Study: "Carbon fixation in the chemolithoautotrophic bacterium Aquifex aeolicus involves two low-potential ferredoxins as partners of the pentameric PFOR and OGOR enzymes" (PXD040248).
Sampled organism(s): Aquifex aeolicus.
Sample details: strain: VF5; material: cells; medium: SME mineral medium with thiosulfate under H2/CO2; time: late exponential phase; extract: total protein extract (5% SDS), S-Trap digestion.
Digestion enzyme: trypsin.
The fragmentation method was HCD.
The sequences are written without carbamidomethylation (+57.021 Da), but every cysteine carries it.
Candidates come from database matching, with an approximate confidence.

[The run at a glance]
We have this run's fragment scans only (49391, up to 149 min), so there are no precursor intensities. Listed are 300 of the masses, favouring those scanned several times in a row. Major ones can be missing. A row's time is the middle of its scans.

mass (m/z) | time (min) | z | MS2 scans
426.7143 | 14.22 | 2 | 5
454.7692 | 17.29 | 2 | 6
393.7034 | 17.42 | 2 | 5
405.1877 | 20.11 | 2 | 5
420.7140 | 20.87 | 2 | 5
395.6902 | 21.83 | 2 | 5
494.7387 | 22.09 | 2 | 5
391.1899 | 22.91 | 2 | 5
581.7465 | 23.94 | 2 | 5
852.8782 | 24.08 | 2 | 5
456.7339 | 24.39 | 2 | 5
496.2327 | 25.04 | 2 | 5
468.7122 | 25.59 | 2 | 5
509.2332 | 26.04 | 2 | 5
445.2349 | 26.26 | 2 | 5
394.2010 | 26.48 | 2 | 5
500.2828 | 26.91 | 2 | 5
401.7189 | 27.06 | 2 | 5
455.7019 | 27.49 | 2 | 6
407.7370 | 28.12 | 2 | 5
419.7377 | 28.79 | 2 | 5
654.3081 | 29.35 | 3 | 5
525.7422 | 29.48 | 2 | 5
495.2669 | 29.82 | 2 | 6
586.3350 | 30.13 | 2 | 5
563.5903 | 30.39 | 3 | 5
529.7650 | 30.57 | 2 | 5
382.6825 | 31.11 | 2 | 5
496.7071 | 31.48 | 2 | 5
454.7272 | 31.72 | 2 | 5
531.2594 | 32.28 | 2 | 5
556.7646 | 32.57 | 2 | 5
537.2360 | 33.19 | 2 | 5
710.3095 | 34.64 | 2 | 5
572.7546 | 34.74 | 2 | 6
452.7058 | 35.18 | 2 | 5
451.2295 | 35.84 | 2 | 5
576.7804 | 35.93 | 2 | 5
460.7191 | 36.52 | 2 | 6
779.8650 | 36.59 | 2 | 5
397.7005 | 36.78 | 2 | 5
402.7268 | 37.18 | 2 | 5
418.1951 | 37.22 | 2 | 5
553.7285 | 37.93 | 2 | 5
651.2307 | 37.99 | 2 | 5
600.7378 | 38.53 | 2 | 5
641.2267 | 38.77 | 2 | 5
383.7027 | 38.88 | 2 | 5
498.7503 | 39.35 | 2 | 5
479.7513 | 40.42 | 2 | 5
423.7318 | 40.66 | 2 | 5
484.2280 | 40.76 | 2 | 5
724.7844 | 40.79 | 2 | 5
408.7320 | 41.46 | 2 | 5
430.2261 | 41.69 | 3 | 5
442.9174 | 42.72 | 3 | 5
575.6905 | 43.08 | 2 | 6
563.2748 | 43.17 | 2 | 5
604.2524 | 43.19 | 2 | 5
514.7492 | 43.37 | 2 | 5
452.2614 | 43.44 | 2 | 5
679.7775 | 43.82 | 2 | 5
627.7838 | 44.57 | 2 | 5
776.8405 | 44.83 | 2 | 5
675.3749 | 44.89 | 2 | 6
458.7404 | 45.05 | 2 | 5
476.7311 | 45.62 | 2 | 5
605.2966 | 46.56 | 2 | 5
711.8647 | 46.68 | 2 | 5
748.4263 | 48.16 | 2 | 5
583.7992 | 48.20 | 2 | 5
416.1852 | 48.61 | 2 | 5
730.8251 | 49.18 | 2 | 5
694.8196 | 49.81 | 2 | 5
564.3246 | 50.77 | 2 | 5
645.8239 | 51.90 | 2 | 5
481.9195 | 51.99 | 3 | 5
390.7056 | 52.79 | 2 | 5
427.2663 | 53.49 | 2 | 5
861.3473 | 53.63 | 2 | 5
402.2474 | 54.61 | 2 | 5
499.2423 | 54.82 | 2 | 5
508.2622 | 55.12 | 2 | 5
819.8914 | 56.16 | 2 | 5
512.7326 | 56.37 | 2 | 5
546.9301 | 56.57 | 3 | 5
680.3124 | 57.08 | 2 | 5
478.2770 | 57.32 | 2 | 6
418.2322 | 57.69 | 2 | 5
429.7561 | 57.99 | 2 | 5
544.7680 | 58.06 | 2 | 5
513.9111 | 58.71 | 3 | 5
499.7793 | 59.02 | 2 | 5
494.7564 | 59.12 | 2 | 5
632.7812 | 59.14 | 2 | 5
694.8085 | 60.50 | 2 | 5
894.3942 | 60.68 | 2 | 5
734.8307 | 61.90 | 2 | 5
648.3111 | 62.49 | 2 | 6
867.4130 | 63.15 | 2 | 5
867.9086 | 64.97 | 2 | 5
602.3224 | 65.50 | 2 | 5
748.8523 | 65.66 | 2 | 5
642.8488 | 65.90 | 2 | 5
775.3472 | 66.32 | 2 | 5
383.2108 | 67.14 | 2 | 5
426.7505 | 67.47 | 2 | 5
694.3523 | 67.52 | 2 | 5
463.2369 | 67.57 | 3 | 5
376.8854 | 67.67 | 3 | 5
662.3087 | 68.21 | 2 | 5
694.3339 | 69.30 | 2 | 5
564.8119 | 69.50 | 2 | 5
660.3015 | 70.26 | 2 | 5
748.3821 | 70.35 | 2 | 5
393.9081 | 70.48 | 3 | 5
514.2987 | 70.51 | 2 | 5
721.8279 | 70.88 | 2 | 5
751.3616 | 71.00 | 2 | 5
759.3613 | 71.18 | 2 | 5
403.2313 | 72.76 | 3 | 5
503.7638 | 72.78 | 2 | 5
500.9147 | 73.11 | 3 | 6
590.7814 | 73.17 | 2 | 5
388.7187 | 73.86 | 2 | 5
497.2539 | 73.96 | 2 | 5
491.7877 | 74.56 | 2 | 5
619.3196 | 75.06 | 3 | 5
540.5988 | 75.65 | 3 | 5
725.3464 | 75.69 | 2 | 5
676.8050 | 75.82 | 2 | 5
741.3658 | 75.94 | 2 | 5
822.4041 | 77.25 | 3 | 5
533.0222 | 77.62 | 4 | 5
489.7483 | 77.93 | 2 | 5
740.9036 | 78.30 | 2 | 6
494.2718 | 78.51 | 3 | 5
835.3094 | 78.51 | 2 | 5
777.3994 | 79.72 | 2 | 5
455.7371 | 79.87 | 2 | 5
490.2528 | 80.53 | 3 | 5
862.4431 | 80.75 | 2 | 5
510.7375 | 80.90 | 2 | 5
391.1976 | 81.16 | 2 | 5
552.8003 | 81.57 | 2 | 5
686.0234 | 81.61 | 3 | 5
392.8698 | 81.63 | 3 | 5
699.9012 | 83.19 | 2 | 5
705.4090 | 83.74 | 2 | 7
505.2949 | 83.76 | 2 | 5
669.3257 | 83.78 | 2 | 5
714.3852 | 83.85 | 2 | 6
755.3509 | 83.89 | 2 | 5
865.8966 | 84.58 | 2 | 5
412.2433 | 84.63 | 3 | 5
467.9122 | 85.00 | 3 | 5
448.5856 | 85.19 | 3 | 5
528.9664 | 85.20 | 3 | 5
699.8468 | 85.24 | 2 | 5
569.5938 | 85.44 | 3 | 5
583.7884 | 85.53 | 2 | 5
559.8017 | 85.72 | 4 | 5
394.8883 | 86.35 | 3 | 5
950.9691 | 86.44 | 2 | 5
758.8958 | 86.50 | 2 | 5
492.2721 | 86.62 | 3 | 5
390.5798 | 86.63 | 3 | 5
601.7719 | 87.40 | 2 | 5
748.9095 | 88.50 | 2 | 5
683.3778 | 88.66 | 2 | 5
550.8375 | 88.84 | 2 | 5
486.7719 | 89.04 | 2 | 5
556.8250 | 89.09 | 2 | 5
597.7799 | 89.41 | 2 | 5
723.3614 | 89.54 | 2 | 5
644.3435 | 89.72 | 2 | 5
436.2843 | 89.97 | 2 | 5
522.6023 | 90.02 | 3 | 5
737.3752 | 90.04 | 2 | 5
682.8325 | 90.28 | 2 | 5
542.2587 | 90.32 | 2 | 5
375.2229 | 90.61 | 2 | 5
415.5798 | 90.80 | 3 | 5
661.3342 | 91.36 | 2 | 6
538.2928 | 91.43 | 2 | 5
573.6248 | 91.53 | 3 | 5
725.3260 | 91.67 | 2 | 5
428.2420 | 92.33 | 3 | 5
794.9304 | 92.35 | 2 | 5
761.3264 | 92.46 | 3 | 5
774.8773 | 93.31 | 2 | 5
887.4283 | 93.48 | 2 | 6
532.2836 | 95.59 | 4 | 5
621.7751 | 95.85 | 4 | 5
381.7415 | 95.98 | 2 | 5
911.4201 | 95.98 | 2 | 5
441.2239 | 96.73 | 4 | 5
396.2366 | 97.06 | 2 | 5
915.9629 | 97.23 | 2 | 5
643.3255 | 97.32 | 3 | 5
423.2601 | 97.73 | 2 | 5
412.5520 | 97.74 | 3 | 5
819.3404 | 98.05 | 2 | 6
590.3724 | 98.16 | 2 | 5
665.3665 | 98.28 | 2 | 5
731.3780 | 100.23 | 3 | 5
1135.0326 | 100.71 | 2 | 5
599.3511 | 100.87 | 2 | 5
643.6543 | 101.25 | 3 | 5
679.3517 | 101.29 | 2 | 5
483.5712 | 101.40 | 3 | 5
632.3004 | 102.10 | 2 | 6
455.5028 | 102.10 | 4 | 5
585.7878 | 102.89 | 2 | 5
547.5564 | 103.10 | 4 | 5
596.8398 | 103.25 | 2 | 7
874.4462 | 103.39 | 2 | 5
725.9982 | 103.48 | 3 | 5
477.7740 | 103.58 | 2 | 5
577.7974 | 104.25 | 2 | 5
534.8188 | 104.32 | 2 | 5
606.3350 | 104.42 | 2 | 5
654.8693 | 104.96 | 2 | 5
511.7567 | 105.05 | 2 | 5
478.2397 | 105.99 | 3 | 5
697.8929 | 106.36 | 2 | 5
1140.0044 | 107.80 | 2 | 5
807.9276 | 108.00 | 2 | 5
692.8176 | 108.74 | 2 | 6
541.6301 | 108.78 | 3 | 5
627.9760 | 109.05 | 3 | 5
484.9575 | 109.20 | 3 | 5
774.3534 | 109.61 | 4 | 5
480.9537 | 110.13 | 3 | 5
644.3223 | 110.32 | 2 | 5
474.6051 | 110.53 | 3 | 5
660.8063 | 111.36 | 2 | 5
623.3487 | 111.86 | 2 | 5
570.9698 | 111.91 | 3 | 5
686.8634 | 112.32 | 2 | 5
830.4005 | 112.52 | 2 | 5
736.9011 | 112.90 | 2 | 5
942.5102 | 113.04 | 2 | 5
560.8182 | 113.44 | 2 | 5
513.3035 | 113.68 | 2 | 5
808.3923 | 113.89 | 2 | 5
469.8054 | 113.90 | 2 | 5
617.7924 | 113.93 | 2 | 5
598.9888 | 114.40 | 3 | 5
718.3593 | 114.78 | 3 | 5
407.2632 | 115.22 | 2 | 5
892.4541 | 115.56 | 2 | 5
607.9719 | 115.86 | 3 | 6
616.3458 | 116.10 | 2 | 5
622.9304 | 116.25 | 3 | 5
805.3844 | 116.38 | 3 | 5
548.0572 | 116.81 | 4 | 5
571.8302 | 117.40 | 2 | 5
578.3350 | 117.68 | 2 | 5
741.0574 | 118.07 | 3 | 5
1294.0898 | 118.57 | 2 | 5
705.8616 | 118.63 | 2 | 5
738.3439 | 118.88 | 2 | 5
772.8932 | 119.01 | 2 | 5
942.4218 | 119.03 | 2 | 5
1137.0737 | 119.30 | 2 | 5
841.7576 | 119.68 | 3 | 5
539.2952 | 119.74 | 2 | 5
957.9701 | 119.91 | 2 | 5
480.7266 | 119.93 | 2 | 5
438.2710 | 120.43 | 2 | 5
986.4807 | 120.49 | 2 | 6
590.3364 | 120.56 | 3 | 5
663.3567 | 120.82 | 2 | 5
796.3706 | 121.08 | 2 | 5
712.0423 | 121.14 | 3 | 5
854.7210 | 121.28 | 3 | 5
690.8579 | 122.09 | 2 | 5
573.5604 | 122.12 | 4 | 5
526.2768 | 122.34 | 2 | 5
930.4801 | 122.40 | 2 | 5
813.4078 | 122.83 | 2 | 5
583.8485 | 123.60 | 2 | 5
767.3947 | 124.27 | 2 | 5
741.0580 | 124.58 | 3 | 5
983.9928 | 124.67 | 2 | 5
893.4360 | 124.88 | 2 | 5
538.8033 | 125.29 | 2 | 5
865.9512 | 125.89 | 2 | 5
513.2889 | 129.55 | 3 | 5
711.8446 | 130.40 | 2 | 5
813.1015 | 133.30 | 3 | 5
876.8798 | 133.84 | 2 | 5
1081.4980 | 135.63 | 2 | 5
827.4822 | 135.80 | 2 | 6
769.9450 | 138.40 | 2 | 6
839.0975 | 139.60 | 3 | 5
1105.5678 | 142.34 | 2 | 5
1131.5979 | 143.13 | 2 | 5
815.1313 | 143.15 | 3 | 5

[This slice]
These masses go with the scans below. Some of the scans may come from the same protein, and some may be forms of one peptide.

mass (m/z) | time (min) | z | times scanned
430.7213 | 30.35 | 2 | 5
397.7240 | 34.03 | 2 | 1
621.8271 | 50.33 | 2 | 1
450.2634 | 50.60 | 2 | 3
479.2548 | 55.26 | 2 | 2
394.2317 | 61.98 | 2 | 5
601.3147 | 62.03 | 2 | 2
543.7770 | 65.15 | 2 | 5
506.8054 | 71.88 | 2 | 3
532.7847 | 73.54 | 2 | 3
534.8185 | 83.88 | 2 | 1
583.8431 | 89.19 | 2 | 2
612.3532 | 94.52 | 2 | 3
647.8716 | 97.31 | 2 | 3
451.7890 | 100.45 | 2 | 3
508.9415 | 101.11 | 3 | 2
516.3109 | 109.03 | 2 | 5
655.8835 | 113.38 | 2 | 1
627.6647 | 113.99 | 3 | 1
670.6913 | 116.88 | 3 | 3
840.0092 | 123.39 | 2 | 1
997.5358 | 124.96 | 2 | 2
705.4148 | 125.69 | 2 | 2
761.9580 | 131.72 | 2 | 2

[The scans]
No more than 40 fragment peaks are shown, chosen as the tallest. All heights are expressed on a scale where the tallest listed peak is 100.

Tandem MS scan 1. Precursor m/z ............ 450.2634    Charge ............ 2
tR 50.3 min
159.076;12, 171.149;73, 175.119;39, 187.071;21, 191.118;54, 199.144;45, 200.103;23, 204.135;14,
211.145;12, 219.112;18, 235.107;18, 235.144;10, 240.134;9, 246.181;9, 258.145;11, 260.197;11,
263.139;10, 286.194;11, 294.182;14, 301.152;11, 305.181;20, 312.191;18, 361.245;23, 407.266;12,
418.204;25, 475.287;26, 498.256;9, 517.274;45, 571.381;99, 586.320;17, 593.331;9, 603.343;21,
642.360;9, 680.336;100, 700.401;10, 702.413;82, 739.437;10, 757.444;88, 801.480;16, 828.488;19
Marked peaks: 260.197 is y2, 361.245 is y3, 571.381 is y5, 286.194 is y5++, 757.444 is y7, 828.488 is y8, 200.103 is b3, 739.437 is y7-H2O, 294.182 is internal PLT-H2O, 312.191 is internal PLT
Possible peptides:
1) AAGEPLTIK (99%)
Source protein: Pyruvate carboxylase n-terminal domain (pycB, O67483)

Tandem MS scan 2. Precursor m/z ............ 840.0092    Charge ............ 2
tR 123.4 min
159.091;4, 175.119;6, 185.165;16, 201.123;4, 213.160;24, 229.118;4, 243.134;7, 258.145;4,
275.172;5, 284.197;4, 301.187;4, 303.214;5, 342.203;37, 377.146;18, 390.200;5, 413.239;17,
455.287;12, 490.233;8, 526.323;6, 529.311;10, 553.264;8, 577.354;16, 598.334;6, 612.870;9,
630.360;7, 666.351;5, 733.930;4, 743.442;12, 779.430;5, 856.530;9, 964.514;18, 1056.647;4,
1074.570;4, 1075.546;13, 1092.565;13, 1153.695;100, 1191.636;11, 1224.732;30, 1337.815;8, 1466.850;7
Marked peaks: 175.119 is y1, 303.214 is y2, 529.311 is y4, 630.360 is y5, 743.442 is y6, 856.530 is y7, 1056.647 is y9, 1153.695 is y10, 577.354 is y10++, 1224.732 is y11, 612.870 is y11++, 1337.815 is y12, 1466.850 is y13, 733.930 is y13++, 213.160 is b2, 342.203 is b3, 455.287 is b4, 526.323 is b5, 185.165 is a2, 201.123 is internal SL, 229.118 is internal VE, 243.134 is internal EI, 258.145 is internal EK, 413.239 is internal VEIA
Possible peptides:
1) LVEIAPSLILTPEKR (99%)
Source protein: Pyruvate carboxylase n-terminal domain (pycB, O67483)

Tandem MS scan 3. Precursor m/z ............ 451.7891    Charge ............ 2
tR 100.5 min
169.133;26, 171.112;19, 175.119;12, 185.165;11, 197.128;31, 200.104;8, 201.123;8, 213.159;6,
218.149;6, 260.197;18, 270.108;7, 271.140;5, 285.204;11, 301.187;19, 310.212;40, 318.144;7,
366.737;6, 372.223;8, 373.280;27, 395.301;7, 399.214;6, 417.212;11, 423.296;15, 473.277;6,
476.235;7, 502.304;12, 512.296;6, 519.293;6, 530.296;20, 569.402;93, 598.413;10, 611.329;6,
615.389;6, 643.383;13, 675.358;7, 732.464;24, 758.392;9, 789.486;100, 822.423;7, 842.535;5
Marked peaks: 260.197 is y2, 373.280 is y3, 569.402 is y5, 285.204 is y5++, 732.464 is y6, 366.737 is y6++, 789.486 is y7, 171.112 is b2, 530.296 is b5, 643.383 is b6, 502.304 is a5, 615.389 is a6, 169.133 is internal PV-CO, 185.165 is internal VL-CO, 197.128 is internal PV, 213.159 is internal VL, 310.212 is internal PVL, 318.144 is internal GYP, 417.212 is internal GYPV, 423.296 is internal PVLL, 473.277 is internal YPVL
Possible peptides:
1) IGYPVLLK (98%)
Source protein: Pyruvate carboxylase n-terminal domain (pycB, O67483)

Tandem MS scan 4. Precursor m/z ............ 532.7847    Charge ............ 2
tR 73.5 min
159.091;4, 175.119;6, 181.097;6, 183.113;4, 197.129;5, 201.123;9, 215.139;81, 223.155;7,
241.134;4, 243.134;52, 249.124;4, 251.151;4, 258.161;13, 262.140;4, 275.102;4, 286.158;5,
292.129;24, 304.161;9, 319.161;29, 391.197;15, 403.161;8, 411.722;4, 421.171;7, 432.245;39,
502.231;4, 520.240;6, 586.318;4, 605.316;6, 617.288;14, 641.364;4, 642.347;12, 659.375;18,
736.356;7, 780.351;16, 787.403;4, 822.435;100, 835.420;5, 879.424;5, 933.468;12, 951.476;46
Marked peaks: 262.140 is y2, 319.161 is y3, 432.245 is y4, 659.375 is y6, 822.435 is y7, 411.722 is y7++, 951.476 is y8, 243.134 is b2, 641.364 is y6-H2O, 642.347 is y6-NH3, 933.468 is y8-H2O, 215.139 is a2, 292.129 is internal YQ, 391.197 is internal YQV, 403.161 is internal EYQ-H2O, 421.171 is internal EYQ, 520.240 is internal EYQV
Possible peptides:
1) IEYQVLGDK (99%)
Source protein: Pyruvate carboxylase n-terminal domain (pycB, O67483)

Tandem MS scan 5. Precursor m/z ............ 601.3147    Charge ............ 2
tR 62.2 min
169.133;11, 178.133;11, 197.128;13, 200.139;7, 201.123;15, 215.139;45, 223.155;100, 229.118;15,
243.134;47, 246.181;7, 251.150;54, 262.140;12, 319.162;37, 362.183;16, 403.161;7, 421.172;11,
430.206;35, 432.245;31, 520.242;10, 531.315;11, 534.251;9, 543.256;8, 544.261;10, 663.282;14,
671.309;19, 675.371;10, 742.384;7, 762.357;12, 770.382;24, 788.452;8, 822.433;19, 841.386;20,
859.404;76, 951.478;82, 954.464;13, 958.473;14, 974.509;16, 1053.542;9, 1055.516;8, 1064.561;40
Compared with scan 4, the neutral mass is about 137.06 Da heavier. Shared peaks include scan 4's y2, y3, y4, y7 and y8.
Marked peaks: 262.140 is y2, 319.162 is y3, 432.245 is y4, 531.315 is y5, 822.433 is y7, 951.478 is y8, 1064.561 is y9, 251.150 is b2, 543.256 is b4, 671.309 is b5, 770.382 is b6, 1055.516 is b9, 362.183 is b3-H2O, 223.155 is a2, 742.384 is a6, 215.139 is internal IE-CO, 243.134 is internal IE, 403.161 is internal EYQ-H2O, 421.172 is internal EYQ, 520.242 is internal EYQV
Possible peptides:
1) HIEYQVLGDK (99%)
Source protein: Pyruvate carboxylase n-terminal domain (pycB, O67483)

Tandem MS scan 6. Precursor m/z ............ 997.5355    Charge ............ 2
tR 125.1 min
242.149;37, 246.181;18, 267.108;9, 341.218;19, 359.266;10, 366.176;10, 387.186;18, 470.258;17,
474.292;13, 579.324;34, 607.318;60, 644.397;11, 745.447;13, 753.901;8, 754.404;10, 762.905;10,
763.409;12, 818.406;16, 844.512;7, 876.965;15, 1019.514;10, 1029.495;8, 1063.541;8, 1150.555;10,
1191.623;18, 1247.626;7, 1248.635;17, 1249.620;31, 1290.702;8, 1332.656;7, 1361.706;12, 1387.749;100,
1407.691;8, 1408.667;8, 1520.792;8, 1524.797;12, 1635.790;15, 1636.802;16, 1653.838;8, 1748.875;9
Marked peaks: 246.181 is y2, 359.266 is y3, 474.292 is y4, 644.397 is y6, 745.447 is y7, 844.512 is y8, 1191.623 is y11, 1290.702 is y12, 1387.749 is y13, 1524.797 is y14, 762.905 is y14++, 1653.838 is y15, 876.965 is y16++, 242.149 is b2, 341.218 is b3, 470.258 is b4, 607.318 is b5, 1019.514 is b9, 1150.555 is b10, 1249.620 is b11, 1407.691 is b13, 1520.792 is b14, 1635.790 is b15, 818.406 is b15++, 1748.875 is b16, 753.901 is y14-H2O++, 1636.802 is y15-NH3, 1332.656 is b12-H2O, 579.324 is a5, 267.108 is internal EH, 366.176 is internal VEH, 387.186 is internal TGID, 754.404 is y14-H2O++ iso1, 763.409 is y14++ iso1
Possible peptides:
1) IQVEHPVSEMVTGIDIVK (99%)
Source protein: Pyruvate carboxylase n-terminal domain (pycB, O67483)

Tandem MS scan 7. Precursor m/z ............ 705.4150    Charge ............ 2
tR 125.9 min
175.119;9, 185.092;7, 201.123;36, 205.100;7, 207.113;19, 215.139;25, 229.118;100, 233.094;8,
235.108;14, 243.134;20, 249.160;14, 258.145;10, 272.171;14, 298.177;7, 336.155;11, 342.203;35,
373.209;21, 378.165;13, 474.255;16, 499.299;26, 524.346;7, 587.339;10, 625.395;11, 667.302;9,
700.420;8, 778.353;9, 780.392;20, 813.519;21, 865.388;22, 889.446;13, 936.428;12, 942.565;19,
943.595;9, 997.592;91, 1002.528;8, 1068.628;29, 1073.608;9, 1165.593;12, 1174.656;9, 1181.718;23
Against scan 2, the neutral mass is about 269.19 Da lighter. Shifted by that mass: that scan's y6 to 474.255 (y4 here), y7 to 587.339 (y5 here), y12 to 1068.628 (y10 here).
Marked peaks: 373.209 is y3, 474.255 is y4, 587.339 is y5, 700.420 is y6, 997.592 is y9, 499.299 is y9++, 1068.628 is y10, 1181.718 is y11, 229.118 is b2, 342.203 is b3, 258.145 is y2-H2O, 201.123 is a2, 185.092 is internal PS, 215.139 is internal LT, 243.134 is internal EI, 298.177 is internal PSL, 524.346 is internal PSLIL, 625.395 is internal PSLILT
Possible peptides:
1) VEIAPSLILTPEK (99%)
Source protein: Pyruvate carboxylase n-terminal domain (pycB, O67483)

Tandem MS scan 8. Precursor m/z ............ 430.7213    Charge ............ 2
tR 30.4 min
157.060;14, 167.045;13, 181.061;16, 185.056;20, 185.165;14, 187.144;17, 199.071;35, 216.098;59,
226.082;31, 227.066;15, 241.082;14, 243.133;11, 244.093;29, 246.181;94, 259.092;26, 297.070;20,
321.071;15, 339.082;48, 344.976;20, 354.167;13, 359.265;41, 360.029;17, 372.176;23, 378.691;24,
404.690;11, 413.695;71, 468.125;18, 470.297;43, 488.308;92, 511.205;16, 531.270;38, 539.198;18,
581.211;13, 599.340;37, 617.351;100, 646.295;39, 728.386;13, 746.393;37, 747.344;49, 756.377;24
Marked peaks: 246.181 is y2, 359.265 is y3, 488.308 is y4, 617.351 is y5, 746.393 is y6, 244.093 is b2, 470.297 is y4-H2O, 599.340 is y5-H2O, 728.386 is y6-H2O, 226.082 is b2-H2O, 227.066 is b2-NH3, 216.098 is a2, 241.082 is internal EE-H2O, 243.133 is internal EL, 259.092 is internal EE, 354.167 is internal EEL-H2O, 372.176 is internal EEL
Possible peptides:
1) NEEELVK (99%)
Source protein: Pyruvate carboxylase n-terminal domain (pycB, O67483)

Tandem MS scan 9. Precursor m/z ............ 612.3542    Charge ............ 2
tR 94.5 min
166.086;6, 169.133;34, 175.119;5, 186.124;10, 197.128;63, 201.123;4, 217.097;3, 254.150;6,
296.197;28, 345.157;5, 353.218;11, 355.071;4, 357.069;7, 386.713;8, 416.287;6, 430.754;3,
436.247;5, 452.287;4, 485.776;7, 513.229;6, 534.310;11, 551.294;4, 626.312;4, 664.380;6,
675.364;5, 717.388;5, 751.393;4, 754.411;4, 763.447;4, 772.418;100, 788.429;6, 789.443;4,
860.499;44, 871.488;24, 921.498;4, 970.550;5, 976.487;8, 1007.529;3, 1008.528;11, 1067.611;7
Marked peaks: 416.287 is y4, 675.364 is y7, 772.418 is y8, 386.713 is y8++, 871.488 is y9, 436.247 is y9++, 970.550 is y10, 485.776 is y10++, 1067.611 is y11, 534.310 is y11++, 254.150 is b3, 353.218 is b4, 452.287 is b5, 754.411 is y8-H2O, 169.133 is internal VP-CO, 197.128 is internal VP, 296.197 is internal VPV, 513.229 is internal PGSDGV
Possible peptides:
1) GVPVVPGSDGVLK (99%)
Source protein: Pyruvate carboxylase n-terminal domain (pycB, O67483)

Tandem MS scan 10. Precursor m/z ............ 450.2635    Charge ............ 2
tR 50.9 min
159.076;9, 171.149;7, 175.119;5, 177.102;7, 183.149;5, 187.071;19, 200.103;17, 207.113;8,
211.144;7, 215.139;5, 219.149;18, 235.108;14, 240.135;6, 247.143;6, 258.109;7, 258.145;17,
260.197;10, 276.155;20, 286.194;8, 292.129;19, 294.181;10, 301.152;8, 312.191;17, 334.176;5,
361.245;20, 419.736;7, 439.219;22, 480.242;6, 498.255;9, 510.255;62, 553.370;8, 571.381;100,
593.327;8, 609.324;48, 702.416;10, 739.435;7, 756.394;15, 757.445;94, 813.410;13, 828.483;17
Same precursor as scan 1. Recurring here: scan 1's b3, y2, y3, y5, y5++, y7 and y8.
Marked peaks: 260.197 is y2, 361.245 is y3, 571.381 is y5, 286.194 is y5++, 757.445 is y7, 828.483 is y8, 200.103 is b3, 553.370 is y5-H2O, 739.435 is y7-H2O, 159.076 is internal GE-CO, 183.149 is internal PL-CO, 187.071 is internal GE, 211.144 is internal PL, 215.139 is internal LT, 258.109 is internal AGE, 294.181 is internal PLT-H2O, 312.191 is internal PLT
Possible peptides:
1) AAGEPLTIK (99%)
Source protein: Pyruvate carboxylase n-terminal domain (pycB, O67483)

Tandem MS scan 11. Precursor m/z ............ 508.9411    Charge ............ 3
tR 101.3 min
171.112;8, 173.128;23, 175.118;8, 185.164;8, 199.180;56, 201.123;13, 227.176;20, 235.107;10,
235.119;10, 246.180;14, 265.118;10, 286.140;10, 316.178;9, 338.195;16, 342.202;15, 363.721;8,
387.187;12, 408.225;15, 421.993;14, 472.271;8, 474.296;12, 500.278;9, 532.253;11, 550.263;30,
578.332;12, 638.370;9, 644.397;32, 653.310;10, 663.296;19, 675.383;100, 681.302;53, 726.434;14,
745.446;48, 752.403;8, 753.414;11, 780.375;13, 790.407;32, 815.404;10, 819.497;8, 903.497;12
Relative to scan 6, the neutral mass is about 469.25 Da lighter. The peaks in common include that scan's y2, y4, y6 and y7. Moved by the same mass: scan 6's b9 to 550.263 (b5 here), b10 to 681.302 (b6 here), b11 to 780.375 (b7 here).
Marked peaks: 246.180 is y2, 474.296 is y4, 644.397 is y6, 745.446 is y7, 235.119 is b2, 550.263 is b5, 681.302 is b6, 780.375 is b7, 316.178 is b3-H2O, 532.253 is b5-H2O, 663.296 is b6-H2O, 653.310 is a6, 286.140 is internal GID, 342.202 is internal IDI, 387.187 is internal TGID
Possible peptides:
1) HPVSEMVTGIDIVK (99%)
Source protein: Pyruvate carboxylase n-terminal domain (pycB, O67483)

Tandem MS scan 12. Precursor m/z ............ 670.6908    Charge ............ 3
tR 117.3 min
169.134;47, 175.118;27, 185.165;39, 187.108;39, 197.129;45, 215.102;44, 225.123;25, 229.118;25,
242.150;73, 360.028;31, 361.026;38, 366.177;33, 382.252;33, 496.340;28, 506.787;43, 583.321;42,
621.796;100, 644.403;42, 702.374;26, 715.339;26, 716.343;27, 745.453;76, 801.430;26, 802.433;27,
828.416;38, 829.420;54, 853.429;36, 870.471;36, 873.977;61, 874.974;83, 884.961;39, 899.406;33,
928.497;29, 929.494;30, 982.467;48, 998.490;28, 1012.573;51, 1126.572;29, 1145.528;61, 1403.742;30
Compared with scan 6, the neutral mass is about 15.99 Da heavier. Shared peaks include that scan's b2 and y6. Shifted by that mass, divided by the ion's charge: scan 6's y13 to 1403.742, y16++ to 884.961.
Marked peaks: 644.403 is y6, 1403.742 is y13, 702.374 is y13++, 884.961 is y16++, 242.150 is b2, 225.123 is b2-NH3
Possible peptides:
1) IQVEHPVSEM[Oxidation]VTGIDIVK (60%)
Source protein: Pyruvate carboxylase n-terminal domain (pycB, O67483), if the peptide is right

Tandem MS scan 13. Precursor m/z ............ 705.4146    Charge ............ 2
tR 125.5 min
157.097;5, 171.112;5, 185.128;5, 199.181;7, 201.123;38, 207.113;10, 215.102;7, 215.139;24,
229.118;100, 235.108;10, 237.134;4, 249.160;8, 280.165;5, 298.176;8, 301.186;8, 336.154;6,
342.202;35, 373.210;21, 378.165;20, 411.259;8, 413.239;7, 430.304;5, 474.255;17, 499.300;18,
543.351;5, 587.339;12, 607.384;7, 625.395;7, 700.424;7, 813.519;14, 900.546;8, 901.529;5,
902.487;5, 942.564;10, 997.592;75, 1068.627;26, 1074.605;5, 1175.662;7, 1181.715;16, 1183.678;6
Same precursor as scan 7 and at about the same time. Recurring here: scan 7's y3, y4, y5, y6, y9, y9++, y10 and y11.
Marked peaks: 373.210 is y3, 474.255 is y4, 587.339 is y5, 700.424 is y6, 900.546 is y8, 997.592 is y9, 499.300 is y9++, 1068.627 is y10, 1181.715 is y11, 229.118 is b2, 342.202 is b3, 413.239 is b4, 201.123 is a2, 185.128 is internal IA, 215.139 is internal LT, 280.165 is internal PSL-H2O, 298.176 is internal PSL, 411.259 is internal PSLI, 625.395 is internal PSLILT
Possible peptides:
1) VEIAPSLILTPEK (99%)
Source protein: Pyruvate carboxylase n-terminal domain (pycB, O67483)

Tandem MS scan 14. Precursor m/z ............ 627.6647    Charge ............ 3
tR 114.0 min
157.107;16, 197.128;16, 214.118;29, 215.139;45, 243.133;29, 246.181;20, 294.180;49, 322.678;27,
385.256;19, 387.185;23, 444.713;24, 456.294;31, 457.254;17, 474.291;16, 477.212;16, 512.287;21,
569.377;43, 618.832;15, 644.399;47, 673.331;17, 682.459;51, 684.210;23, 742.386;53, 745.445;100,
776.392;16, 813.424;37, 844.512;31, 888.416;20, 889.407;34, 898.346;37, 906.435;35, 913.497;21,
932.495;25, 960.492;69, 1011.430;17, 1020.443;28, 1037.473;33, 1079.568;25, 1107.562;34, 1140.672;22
Compared with scan 6, this peptide measures about 113.08 Da lighter. The peaks in common include that scan's y2, y4, y6, y7 and y8. Moved by the same mass: that scan's b9 to 906.435 (b8 here), b10 to 1037.473 (b9 here).
Marked peaks: 246.181 is y2, 474.291 is y4, 644.399 is y6, 745.445 is y7, 844.512 is y8, 906.435 is b8, 1037.473 is b9, 477.212 is b4-NH3, 673.331 is b6-NH3, 888.416 is b8-H2O, 889.407 is b8-NH3, 444.713 is b8-H2O++, 1020.443 is b9-NH3, 387.185 is internal TGID
Possible peptides:
1) QVEHPVSEMVTGIDIVK (90%)
Source protein: Pyruvate carboxylase n-terminal domain (pycB, O67483)

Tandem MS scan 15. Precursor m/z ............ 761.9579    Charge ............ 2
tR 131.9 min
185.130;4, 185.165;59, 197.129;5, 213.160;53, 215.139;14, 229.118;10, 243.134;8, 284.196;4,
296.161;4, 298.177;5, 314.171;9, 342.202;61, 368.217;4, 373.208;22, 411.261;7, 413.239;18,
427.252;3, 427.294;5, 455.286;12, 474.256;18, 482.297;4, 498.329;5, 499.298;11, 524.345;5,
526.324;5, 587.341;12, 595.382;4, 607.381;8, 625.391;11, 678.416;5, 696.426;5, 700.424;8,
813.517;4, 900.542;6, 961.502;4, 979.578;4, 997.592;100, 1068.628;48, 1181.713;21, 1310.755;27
Compared with scan 7, this peptide measures about 113.09 Da heavier. Recurring here: scan 7's y3, y4, y5, y6, y9, y9++, y10 and y11. Moved by the same mass: that scan's b2 to 342.202 (b3 here), b3 to 455.286 (b4 here).
Marked peaks: 373.208 is y3, 474.256 is y4, 587.341 is y5, 700.424 is y6, 900.542 is y8, 997.592 is y9, 499.298 is y9++, 1068.628 is y10, 1181.713 is y11, 1310.755 is y12, 213.160 is b2, 342.202 is b3, 455.286 is b4, 526.324 is b5, 979.578 is y9-H2O, 185.165 is a2, 427.294 is a4, 498.329 is a5, 185.130 is internal IA, 197.129 is internal LT-H2O, 215.139 is internal LT, 229.118 is internal VE, 243.134 is internal EI, 296.161 is internal EIA-H2O, 298.177 is internal PSL, 314.171 is internal EIA, 411.261 is internal PSLI, 413.239 is internal VEIA, 524.345 is internal PSLIL, 625.391 is internal PSLILT
Possible peptides:
1) LVEIAPSLILTPEK (99%)
Source protein: Pyruvate carboxylase n-terminal domain (pycB, O67483)

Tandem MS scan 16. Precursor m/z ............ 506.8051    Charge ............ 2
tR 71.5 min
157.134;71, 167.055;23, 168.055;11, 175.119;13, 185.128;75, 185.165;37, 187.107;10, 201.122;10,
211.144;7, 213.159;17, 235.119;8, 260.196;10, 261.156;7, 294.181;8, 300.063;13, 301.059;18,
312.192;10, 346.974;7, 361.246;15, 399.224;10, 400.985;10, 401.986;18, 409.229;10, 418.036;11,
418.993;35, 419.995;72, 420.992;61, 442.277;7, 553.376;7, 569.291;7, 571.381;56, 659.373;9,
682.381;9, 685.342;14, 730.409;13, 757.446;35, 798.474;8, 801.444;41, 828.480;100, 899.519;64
Relative to scan 10, the neutral mass is about 113.08 Da heavier. The peaks in common include scan 10's y2, y3, y5, y7 and y8.
Marked peaks: 260.196 is y2, 361.246 is y3, 571.381 is y5, 757.446 is y7, 828.480 is y8, 899.519 is y9, 185.128 is b2, 553.376 is y5-H2O, 157.134 is a2, 211.144 is internal PL, 294.181 is internal PLT-H2O, 312.192 is internal PLT
Possible peptides:
1) IAAGEPLTIK (99%)
Source protein: Pyruvate carboxylase n-terminal domain (pycB, O67483)

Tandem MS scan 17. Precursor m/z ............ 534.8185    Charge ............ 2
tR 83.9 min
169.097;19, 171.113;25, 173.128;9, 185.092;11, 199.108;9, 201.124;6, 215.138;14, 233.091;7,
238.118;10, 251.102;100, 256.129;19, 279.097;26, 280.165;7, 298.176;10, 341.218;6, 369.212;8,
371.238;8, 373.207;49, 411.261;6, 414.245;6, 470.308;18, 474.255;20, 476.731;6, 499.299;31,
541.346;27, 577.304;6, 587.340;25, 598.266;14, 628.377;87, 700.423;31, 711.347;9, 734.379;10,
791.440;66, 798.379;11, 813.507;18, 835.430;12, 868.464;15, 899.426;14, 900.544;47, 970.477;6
Relative to scan 13, the neutral mass is about 341.19 Da lighter. Recurring here: scan 13's y3, y4, y5, y6, y8 and y9++.
Marked peaks: 373.207 is y3, 474.255 is y4, 587.340 is y5, 700.423 is y6, 813.507 is y7, 900.544 is y8, 499.299 is y9++, 169.097 is b2, 256.129 is b3, 369.212 is b4, 238.118 is b3-H2O, 341.218 is a4, 280.165 is internal PSL-H2O, 298.176 is internal PSL, 411.261 is internal PSLI
Possible peptides:
1) APSLILTPEK (99%)
Source protein: Pyruvate carboxylase n-terminal domain (pycB, O67483)

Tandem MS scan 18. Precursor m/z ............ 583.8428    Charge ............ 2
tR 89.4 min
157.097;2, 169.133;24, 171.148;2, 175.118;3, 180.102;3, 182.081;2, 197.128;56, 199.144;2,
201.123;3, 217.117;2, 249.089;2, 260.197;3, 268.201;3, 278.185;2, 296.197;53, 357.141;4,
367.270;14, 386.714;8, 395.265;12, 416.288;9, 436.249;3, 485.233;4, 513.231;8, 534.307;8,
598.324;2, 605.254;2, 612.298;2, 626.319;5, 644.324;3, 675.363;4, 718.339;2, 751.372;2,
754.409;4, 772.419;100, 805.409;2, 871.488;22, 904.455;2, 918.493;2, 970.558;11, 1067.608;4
Compared with scan 9, this peptide measures about 57.02 Da lighter. Shared peaks include that scan's y7, y8, y8++, y9, y9++, y10, y11 and y11++. Shifted by that mass: that scan's b3 to 197.128 (b2 here), b4 to 296.197 (b3 here), b5 to 395.265 (b4 here).
Marked peaks: 260.197 is y2, 416.288 is y4, 675.363 is y7, 772.419 is y8, 386.714 is y8++, 871.488 is y9, 436.249 is y9++, 970.558 is y10, 1067.608 is y11, 534.307 is y11++, 197.128 is b2, 296.197 is b3, 395.265 is b4, 754.409 is y8-H2O, 278.185 is b3-H2O, 169.133 is a2, 268.201 is a3, 367.270 is a4, 157.097 is internal GV, 171.148 is internal VV-CO, 199.144 is internal VV, 357.141 is internal PGSD, 513.231 is internal PGSDGV
Possible peptides:
1) VPVVPGSDGVLK (99%)
Source protein: Pyruvate carboxylase n-terminal domain (pycB, O67483)

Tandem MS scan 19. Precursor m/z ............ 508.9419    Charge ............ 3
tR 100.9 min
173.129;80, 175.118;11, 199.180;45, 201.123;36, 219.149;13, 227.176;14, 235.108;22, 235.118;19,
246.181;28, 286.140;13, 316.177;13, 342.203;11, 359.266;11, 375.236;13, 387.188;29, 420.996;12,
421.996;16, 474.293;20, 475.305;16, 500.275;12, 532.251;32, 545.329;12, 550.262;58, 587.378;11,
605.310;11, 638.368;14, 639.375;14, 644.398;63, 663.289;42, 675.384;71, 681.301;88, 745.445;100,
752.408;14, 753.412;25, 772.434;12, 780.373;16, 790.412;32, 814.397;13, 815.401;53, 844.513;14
Same precursor as scan 11 and at about the same time. Shared peaks include that scan's b2, b5, b6, b7, y2, y4, y6 and y7.
Marked peaks: 246.181 is y2, 359.266 is y3, 474.293 is y4, 587.378 is y5, 644.398 is y6, 745.445 is y7, 844.513 is y8, 235.118 is b2, 550.262 is b5, 681.301 is b6, 780.373 is b7, 316.177 is b3-H2O, 532.251 is b5-H2O, 663.289 is b6-H2O, 173.129 is internal VT-CO, 201.123 is internal VT, 286.140 is internal GID, 342.203 is internal IDI, 387.188 is internal TGID
Possible peptides:
1) HPVSEMVTGIDIVK (99%)
Source protein: Pyruvate carboxylase n-terminal domain (pycB, O67483)

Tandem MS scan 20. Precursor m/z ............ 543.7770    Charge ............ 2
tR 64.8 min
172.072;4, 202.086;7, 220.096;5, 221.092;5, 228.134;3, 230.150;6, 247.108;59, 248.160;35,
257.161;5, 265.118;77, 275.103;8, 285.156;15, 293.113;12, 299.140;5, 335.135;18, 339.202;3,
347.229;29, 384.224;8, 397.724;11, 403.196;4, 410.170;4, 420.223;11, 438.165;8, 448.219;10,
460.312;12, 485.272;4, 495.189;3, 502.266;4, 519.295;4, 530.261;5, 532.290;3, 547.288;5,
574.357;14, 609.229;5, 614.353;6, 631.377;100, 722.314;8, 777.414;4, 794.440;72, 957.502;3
Marked peaks: 248.160 is y2, 347.229 is y3, 460.312 is y4, 574.357 is y5, 631.377 is y6, 794.440 is y7, 397.724 is y7++, 957.502 is y8, 293.113 is b2, 230.150 is y2-H2O, 614.353 is y6-NH3, 777.414 is y7-NH3, 275.103 is b2-H2O, 438.165 is b3-H2O, 495.189 is b4-H2O, 609.229 is b5-H2O, 722.314 is b6-H2O, 265.118 is a2, 172.072 is internal GN, 221.092 is internal YG, 228.134 is internal NI, 285.156 is internal GNI, 335.135 is internal YGN, 384.224 is internal GNIV, 448.219 is internal YGNI
Possible peptides:
1) EYYGNIVTK (99%)
Source protein: Pyruvate carboxylase n-terminal domain (pycB, O67483)

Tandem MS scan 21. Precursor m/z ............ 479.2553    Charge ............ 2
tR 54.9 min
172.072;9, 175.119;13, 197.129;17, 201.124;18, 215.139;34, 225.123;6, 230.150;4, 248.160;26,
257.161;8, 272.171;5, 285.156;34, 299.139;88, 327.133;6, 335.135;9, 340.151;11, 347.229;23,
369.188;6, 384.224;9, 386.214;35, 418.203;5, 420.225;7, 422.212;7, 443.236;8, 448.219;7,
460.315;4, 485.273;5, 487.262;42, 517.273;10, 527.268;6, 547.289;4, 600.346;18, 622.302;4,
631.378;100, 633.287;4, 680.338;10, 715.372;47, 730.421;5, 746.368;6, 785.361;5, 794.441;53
Against scan 20, this peptide measures about 129.04 Da lighter. Shared peaks include scan 20's y2, y3, y4, y6 and y7.
Marked peaks: 248.160 is y2, 347.229 is y3, 460.315 is y4, 631.378 is y6, 794.441 is y7, 327.133 is b2, 230.150 is y2-H2O, 299.139 is a2, 172.072 is internal GN, 201.124 is internal VT, 285.156 is internal GNI, 335.135 is internal YGN, 384.224 is internal GNIV, 448.219 is internal YGNI
Possible peptides:
1) YYGNIVTK (99%)
Source protein: Pyruvate carboxylase n-terminal domain (pycB, O67483)

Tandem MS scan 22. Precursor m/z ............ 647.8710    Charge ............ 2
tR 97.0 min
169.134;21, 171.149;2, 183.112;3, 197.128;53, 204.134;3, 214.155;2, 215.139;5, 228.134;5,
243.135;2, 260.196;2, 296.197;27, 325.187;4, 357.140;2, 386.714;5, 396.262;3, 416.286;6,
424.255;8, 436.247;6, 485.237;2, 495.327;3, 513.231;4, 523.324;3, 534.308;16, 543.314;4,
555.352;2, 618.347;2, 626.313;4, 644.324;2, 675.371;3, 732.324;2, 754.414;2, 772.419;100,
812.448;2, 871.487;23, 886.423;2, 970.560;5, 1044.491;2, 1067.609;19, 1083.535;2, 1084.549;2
Against scan 9, the neutral mass is about 71.03 Da heavier. Recurring here: that scan's y7, y8, y8++, y9, y9++, y10, y11 and y11++. Moved by the same mass: that scan's b3 to 325.187 (b4 here), b4 to 424.255 (b5 here), b5 to 523.324 (b6 here).
Marked peaks: 260.196 is y2, 416.286 is y4, 618.347 is y6, 675.371 is y7, 772.419 is y8, 386.714 is y8++, 871.487 is y9, 436.247 is y9++, 970.560 is y10, 1067.609 is y11, 534.308 is y11++, 228.134 is b3, 325.187 is b4, 424.255 is b5, 523.324 is b6, 754.414 is y8-H2O, 396.262 is a5, 495.327 is a6, 169.134 is internal VP-CO, 197.128 is internal VP, 296.197 is internal VPV, 357.140 is internal PGSD, 513.231 is internal PGSDGV
Possible peptides:
1) AGVPVVPGSDGVLK (99%)
Source protein: Pyruvate carboxylase n-terminal domain (pycB, O67483)

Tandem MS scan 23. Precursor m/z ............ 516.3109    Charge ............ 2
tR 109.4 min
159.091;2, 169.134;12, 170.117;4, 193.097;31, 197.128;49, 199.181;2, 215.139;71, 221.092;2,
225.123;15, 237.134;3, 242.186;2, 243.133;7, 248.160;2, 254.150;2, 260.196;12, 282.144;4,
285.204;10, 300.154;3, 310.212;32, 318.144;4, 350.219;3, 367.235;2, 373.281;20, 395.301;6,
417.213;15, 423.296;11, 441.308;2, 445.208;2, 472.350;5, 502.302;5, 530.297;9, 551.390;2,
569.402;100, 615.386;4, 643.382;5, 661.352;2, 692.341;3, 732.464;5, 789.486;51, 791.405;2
Against scan 3, this peptide measures about 129.04 Da heavier. Recurring here: that scan's y2, y3, y5, y5++, y6 and y7. Shifted by that mass: scan 3's b2 to 300.154 (b3 here).
Marked peaks: 260.196 is y2, 373.281 is y3, 472.350 is y4, 569.402 is y5, 285.204 is y5++, 732.464 is y6, 789.486 is y7, 243.133 is b2, 300.154 is b3, 242.186 is y2-H2O, 225.123 is b2-H2O, 282.144 is b3-H2O, 445.208 is b4-H2O, 215.139 is a2, 169.134 is internal PV-CO, 193.097 is internal GY-CO, 197.128 is internal PV, 221.092 is internal GY, 310.212 is internal PVL, 318.144 is internal GYP, 417.213 is internal GYPV, 423.296 is internal PVLL
Possible peptides:
1) EIGYPVLLK (99%)
Source protein: Pyruvate carboxylase n-terminal domain (pycB, O67483)

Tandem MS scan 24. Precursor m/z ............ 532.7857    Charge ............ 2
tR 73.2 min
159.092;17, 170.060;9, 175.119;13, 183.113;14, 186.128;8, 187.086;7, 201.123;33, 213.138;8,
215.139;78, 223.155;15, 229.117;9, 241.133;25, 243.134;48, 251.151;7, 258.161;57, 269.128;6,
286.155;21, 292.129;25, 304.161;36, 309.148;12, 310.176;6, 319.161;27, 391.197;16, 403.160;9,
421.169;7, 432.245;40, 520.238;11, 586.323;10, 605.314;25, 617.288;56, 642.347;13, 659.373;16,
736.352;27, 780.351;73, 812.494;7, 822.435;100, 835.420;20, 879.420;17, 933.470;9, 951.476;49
Same precursor as scan 4 and at about the same time. Shared peaks include that scan's b2, y3, y4, y6, y7 and y8.
Marked peaks: 319.161 is y3, 432.245 is y4, 659.373 is y6, 822.435 is y7, 951.476 is y8, 243.134 is b2, 642.347 is y6-NH3, 933.470 is y8-H2O, 215.139 is a2, 391.197 is internal YQV, 403.160 is internal EYQ-H2O, 421.169 is internal EYQ, 520.238 is internal EYQV
Possible peptides:
1) IEYQVLGDK (99%)
Source protein: Pyruvate carboxylase n-terminal domain (pycB, O67483)

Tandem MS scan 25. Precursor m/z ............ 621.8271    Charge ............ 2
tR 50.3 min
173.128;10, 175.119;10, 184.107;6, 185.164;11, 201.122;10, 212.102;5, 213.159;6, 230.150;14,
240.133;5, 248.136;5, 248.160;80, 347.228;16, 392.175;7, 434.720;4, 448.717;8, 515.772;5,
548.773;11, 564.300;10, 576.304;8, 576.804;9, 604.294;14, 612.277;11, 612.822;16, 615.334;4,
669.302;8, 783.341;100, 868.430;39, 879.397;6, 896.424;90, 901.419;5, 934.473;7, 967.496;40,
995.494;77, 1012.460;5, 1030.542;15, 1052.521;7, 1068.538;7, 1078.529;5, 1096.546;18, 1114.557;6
Against scan 21, the neutral mass is about 285.14 Da heavier. Shared peaks include scan 21's y2 and y3. Shifted by that mass: that scan's b2 to 612.277 (b4 here).
Marked peaks: 248.160 is y2, 347.228 is y3, 612.277 is b4, 669.302 is b5, 783.341 is b6, 392.175 is b6++, 896.424 is b7, 448.717 is b7++, 995.494 is b8, 1096.546 is b9, 548.773 is b9++, 230.150 is y2-H2O, 1068.538 is y9-H2O, 879.397 is b7-NH3, 1078.529 is b9-H2O, 868.430 is a7, 967.496 is a8, 612.822 is p-H2O++, 173.128 is internal VT-CO, 185.164 is internal IV-CO, 201.122 is internal VT, 213.159 is internal IV
Possible peptides:
1) REYYGNIVTK (99%)
Source protein: Pyruvate carboxylase n-terminal domain (pycB, O67483)

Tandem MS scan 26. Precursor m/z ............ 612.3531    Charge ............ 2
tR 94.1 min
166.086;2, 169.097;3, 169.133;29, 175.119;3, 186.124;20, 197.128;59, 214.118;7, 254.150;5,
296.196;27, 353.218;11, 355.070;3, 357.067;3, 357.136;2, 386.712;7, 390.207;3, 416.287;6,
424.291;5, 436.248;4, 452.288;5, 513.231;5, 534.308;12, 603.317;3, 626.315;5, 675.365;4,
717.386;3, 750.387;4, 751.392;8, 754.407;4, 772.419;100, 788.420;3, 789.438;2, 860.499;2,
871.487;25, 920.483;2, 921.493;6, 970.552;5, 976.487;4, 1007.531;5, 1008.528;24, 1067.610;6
Same precursor as scan 9 and at about the same time. Shared peaks include that scan's y7, y8, y8++, y9, y9++, y10, y11 and y11++.
Marked peaks: 416.287 is y4, 675.365 is y7, 772.419 is y8, 386.712 is y8++, 871.487 is y9, 436.248 is y9++, 970.552 is y10, 1067.610 is y11, 534.308 is y11++, 254.150 is b3, 353.218 is b4, 452.288 is b5, 754.407 is y8-H2O, 424.291 is a5, 169.133 is internal VP-CO, 197.128 is internal VP, 296.196 is internal VPV, 513.231 is internal PGSDGV
Possible peptides:
1) GVPVVPGSDGVLK (99%)
Source protein: Pyruvate carboxylase n-terminal domain (pycB, O67483)

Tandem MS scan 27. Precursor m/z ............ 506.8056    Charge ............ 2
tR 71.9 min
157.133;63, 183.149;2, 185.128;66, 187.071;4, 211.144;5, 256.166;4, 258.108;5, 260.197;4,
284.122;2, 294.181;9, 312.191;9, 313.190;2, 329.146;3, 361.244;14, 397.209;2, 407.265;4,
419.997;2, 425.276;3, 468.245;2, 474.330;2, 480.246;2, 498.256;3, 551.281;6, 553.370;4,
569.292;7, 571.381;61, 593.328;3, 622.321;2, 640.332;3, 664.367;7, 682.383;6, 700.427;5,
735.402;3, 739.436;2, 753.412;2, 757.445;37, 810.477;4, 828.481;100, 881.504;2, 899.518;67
The same precursor as scan 16 and at about the same time. Recurring here: that scan's b2, y2, y3, y5, y7, y8 and y9.
Marked peaks: 260.197 is y2, 361.244 is y3, 474.330 is y4, 571.381 is y5, 700.427 is y6, 757.445 is y7, 828.481 is y8, 899.518 is y9, 185.128 is b2, 256.166 is b3, 313.190 is b4, 753.412 is b8, 553.370 is y5-H2O, 739.436 is y7-H2O, 810.477 is y8-H2O, 881.504 is y9-H2O, 735.402 is b8-H2O, 157.133 is a2, 183.149 is internal PL-CO, 187.071 is internal GE, 211.144 is internal PL, 258.108 is internal AGE, 284.122 is internal GEP, 294.181 is internal PLT-H2O, 312.191 is internal PLT, 329.146 is internal AAGE, 397.209 is internal GEPL, 425.276 is internal PLTI
Possible peptides:
1) IAAGEPLTIK (99%)
Source protein: Pyruvate carboxylase n-terminal domain (pycB, O67483)

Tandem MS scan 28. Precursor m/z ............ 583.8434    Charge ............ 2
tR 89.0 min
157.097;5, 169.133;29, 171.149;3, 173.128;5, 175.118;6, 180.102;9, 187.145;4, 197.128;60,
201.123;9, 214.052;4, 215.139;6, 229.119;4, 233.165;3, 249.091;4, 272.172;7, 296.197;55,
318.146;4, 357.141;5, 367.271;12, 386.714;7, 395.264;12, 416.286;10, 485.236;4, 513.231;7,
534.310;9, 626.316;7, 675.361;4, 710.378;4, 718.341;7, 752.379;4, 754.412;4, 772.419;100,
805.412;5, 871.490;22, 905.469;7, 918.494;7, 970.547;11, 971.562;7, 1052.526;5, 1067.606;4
The same precursor as scan 18 and at about the same time. Recurring here: scan 18's y4, y7, y8, y8++, y9, y10, y11 and y11++.
Marked peaks: 416.286 is y4, 675.361 is y7, 772.419 is y8, 386.714 is y8++, 871.490 is y9, 970.547 is y10, 1067.606 is y11, 534.310 is y11++, 197.128 is b2, 296.197 is b3, 395.264 is b4, 754.412 is y8-H2O, 169.133 is a2, 367.271 is a4, 157.097 is internal GV, 357.141 is internal PGSD, 513.231 is internal PGSDGV
Possible peptides:
1) VPVVPGSDGVLK (99%)
Source protein: Pyruvate carboxylase n-terminal domain (pycB, O67483)

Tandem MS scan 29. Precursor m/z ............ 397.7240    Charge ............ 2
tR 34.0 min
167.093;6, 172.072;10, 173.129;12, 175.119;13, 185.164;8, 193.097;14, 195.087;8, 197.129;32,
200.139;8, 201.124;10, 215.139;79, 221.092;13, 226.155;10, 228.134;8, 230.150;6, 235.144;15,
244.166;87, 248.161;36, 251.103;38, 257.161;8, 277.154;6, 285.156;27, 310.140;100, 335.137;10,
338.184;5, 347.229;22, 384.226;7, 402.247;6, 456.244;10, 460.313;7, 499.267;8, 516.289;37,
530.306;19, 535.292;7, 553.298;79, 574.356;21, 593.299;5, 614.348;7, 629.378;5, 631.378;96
Relative to scan 21, this peptide measures about 163.06 Da lighter. The peaks in common include that scan's y2, y3, y4 and y6.
Marked peaks: 248.161 is y2, 347.229 is y3, 460.313 is y4, 574.356 is y5, 631.378 is y6, 221.092 is b2, 335.137 is b3, 230.150 is y2-H2O, 614.348 is y6-NH3, 193.097 is a2, 285.156 is internal GNI, 384.226 is internal GNIV
Possible peptides:
1) YGNIVTK (99%)
Source protein: Pyruvate carboxylase n-terminal domain (pycB, O67483)

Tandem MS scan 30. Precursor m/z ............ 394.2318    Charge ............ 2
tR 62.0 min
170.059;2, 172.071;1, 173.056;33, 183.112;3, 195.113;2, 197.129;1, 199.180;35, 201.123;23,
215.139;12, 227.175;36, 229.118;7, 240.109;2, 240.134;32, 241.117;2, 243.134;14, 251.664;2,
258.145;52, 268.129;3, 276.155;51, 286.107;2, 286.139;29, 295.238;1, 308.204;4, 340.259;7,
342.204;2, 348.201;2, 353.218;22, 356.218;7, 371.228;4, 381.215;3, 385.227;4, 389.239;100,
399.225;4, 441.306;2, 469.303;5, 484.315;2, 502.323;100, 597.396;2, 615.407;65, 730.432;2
Marked peaks: 276.155 is y2, 389.239 is y3, 502.323 is y4, 251.664 is y4++, 615.407 is y5, 308.204 is y5++, 730.432 is y6, 173.056 is b2, 286.139 is b3, 399.225 is b4, 371.228 is y3-H2O, 484.315 is y4-H2O, 597.396 is y5-H2O, 268.129 is b3-H2O, 381.215 is b4-H2O, 258.145 is a3, 385.227 is p-H2O++, 199.180 is internal LL-CO, 201.123 is internal DL-CO, 215.139 is internal LE-CO, 227.175 is internal LL, 229.118 is internal DL, 243.134 is internal LE, 340.259 is internal LLL, 342.204 is internal DLL, 356.218 is internal LLE, 469.303 is internal LLLE
Possible peptides:
1) GDLLLEK (99%)
Source protein: Pyruvate carboxylase n-terminal domain (pycB, O67483)

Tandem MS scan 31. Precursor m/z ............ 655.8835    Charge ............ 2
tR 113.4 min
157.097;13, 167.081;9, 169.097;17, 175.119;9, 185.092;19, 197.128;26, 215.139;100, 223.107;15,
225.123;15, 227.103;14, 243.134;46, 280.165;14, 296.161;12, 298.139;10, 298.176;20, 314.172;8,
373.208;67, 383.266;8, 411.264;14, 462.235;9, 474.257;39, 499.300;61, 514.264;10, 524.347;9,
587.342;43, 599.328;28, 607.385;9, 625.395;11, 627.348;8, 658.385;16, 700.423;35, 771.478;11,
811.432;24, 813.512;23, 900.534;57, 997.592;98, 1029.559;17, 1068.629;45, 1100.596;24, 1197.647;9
Against scan 13, this peptide measures about 99.06 Da lighter. Shared peaks include scan 13's y3, y4, y5, y6, y8, y9, y9++ and y10. Moved by the same mass: that scan's b3 to 243.134 (b2 here), b4 to 314.172 (b3 here).
Marked peaks: 373.208 is y3, 474.257 is y4, 587.342 is y5, 700.423 is y6, 813.512 is y7, 900.534 is y8, 997.592 is y9, 499.300 is y9++, 1068.629 is y10, 243.134 is b2, 314.172 is b3, 225.123 is b2-H2O, 296.161 is b3-H2O, 215.139 is a2, 157.097 is internal PS-CO, 167.081 is internal PS-H2O, 169.097 is internal AP, 185.092 is internal PS, 227.103 is internal PE, 280.165 is internal PSL-H2O, 298.176 is internal PSL, 524.347 is internal PSLIL, 625.395 is internal PSLILT
Possible peptides:
1) EIAPSLILTPEK (99%)
Source protein: Pyruvate carboxylase n-terminal domain (pycB, O67483)

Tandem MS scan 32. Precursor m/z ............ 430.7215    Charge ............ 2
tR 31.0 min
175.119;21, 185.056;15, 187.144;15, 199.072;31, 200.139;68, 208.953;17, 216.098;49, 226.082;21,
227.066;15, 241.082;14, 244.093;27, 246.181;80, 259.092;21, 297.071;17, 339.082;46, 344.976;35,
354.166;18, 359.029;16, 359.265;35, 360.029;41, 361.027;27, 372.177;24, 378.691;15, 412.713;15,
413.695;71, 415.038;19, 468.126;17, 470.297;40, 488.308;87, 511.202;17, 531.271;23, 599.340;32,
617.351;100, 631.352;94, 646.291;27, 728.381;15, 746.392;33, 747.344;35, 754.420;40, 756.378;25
The same precursor as scan 8. Recurring here: that scan's b2, y2, y3, y4, y5 and y6.
Marked peaks: 246.181 is y2, 359.265 is y3, 488.308 is y4, 617.351 is y5, 746.392 is y6, 244.093 is b2, 470.297 is y4-H2O, 599.340 is y5-H2O, 728.381 is y6-H2O, 226.082 is b2-H2O, 227.066 is b2-NH3, 216.098 is a2, 354.166 is internal EEL-H2O, 372.177 is internal EEL
Possible peptides:
1) NEEELVK (99%)
Source protein: Pyruvate carboxylase n-terminal domain (pycB, O67483)

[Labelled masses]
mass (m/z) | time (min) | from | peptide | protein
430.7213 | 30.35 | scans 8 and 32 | NEEELVK | pycB
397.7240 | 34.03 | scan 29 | YGNIVTK | pycB
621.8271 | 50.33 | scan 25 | REYYGNIVTK | pycB
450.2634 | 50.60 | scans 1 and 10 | AAGEPLTIK | pycB
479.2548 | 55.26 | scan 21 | YYGNIVTK | pycB
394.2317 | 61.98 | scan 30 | GDLLLEK | pycB
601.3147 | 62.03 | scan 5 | HIEYQVLGDK | pycB
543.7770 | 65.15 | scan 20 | EYYGNIVTK | pycB
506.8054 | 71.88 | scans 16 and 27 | IAAGEPLTIK | pycB
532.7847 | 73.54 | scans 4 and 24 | IEYQVLGDK | pycB
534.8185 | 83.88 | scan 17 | APSLILTPEK | pycB
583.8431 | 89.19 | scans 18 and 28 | VPVVPGSDGVLK | pycB
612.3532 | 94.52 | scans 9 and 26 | GVPVVPGSDGVLK | pycB
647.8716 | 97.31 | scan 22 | AGVPVVPGSDGVLK | pycB
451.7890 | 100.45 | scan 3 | IGYPVLLK | pycB
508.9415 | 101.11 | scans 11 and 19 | HPVSEMVTGIDIVK | pycB
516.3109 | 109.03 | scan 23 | EIGYPVLLK | pycB
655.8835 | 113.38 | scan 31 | EIAPSLILTPEK | pycB
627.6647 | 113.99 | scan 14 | QVEHPVSEMVTGIDIVK | pycB
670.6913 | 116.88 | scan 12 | IQVEHPVSEM[Oxidation]VTGIDIVK (uncertain) | pycB, if the peptide is right
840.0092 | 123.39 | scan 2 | LVEIAPSLILTPEKR | pycB
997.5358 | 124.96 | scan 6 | IQVEHPVSEMVTGIDIVK | pycB
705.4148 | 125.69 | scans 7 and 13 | VEIAPSLILTPEK | pycB
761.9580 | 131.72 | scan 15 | LVEIAPSLILTPEK | pycB

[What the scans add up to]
- Scans 1, 2, 3, 4, 5, 6, 7, 8, 9, 10, 11, 13, 14, 15, 16, 17, 18, 19, 20, 21, 22, 23, 24, 25, 26, 27, 28, 29, 30, 31 and 32: 23 peptides of Pyruvate carboxylase n-terminal domain (pycB, O67483). These scans cover residues 125-138, 149-157, 172-178, 194-200, 207-216, 237-260, 292-309 and 314-323 of its 472 residues. Scan 12 may belong here too.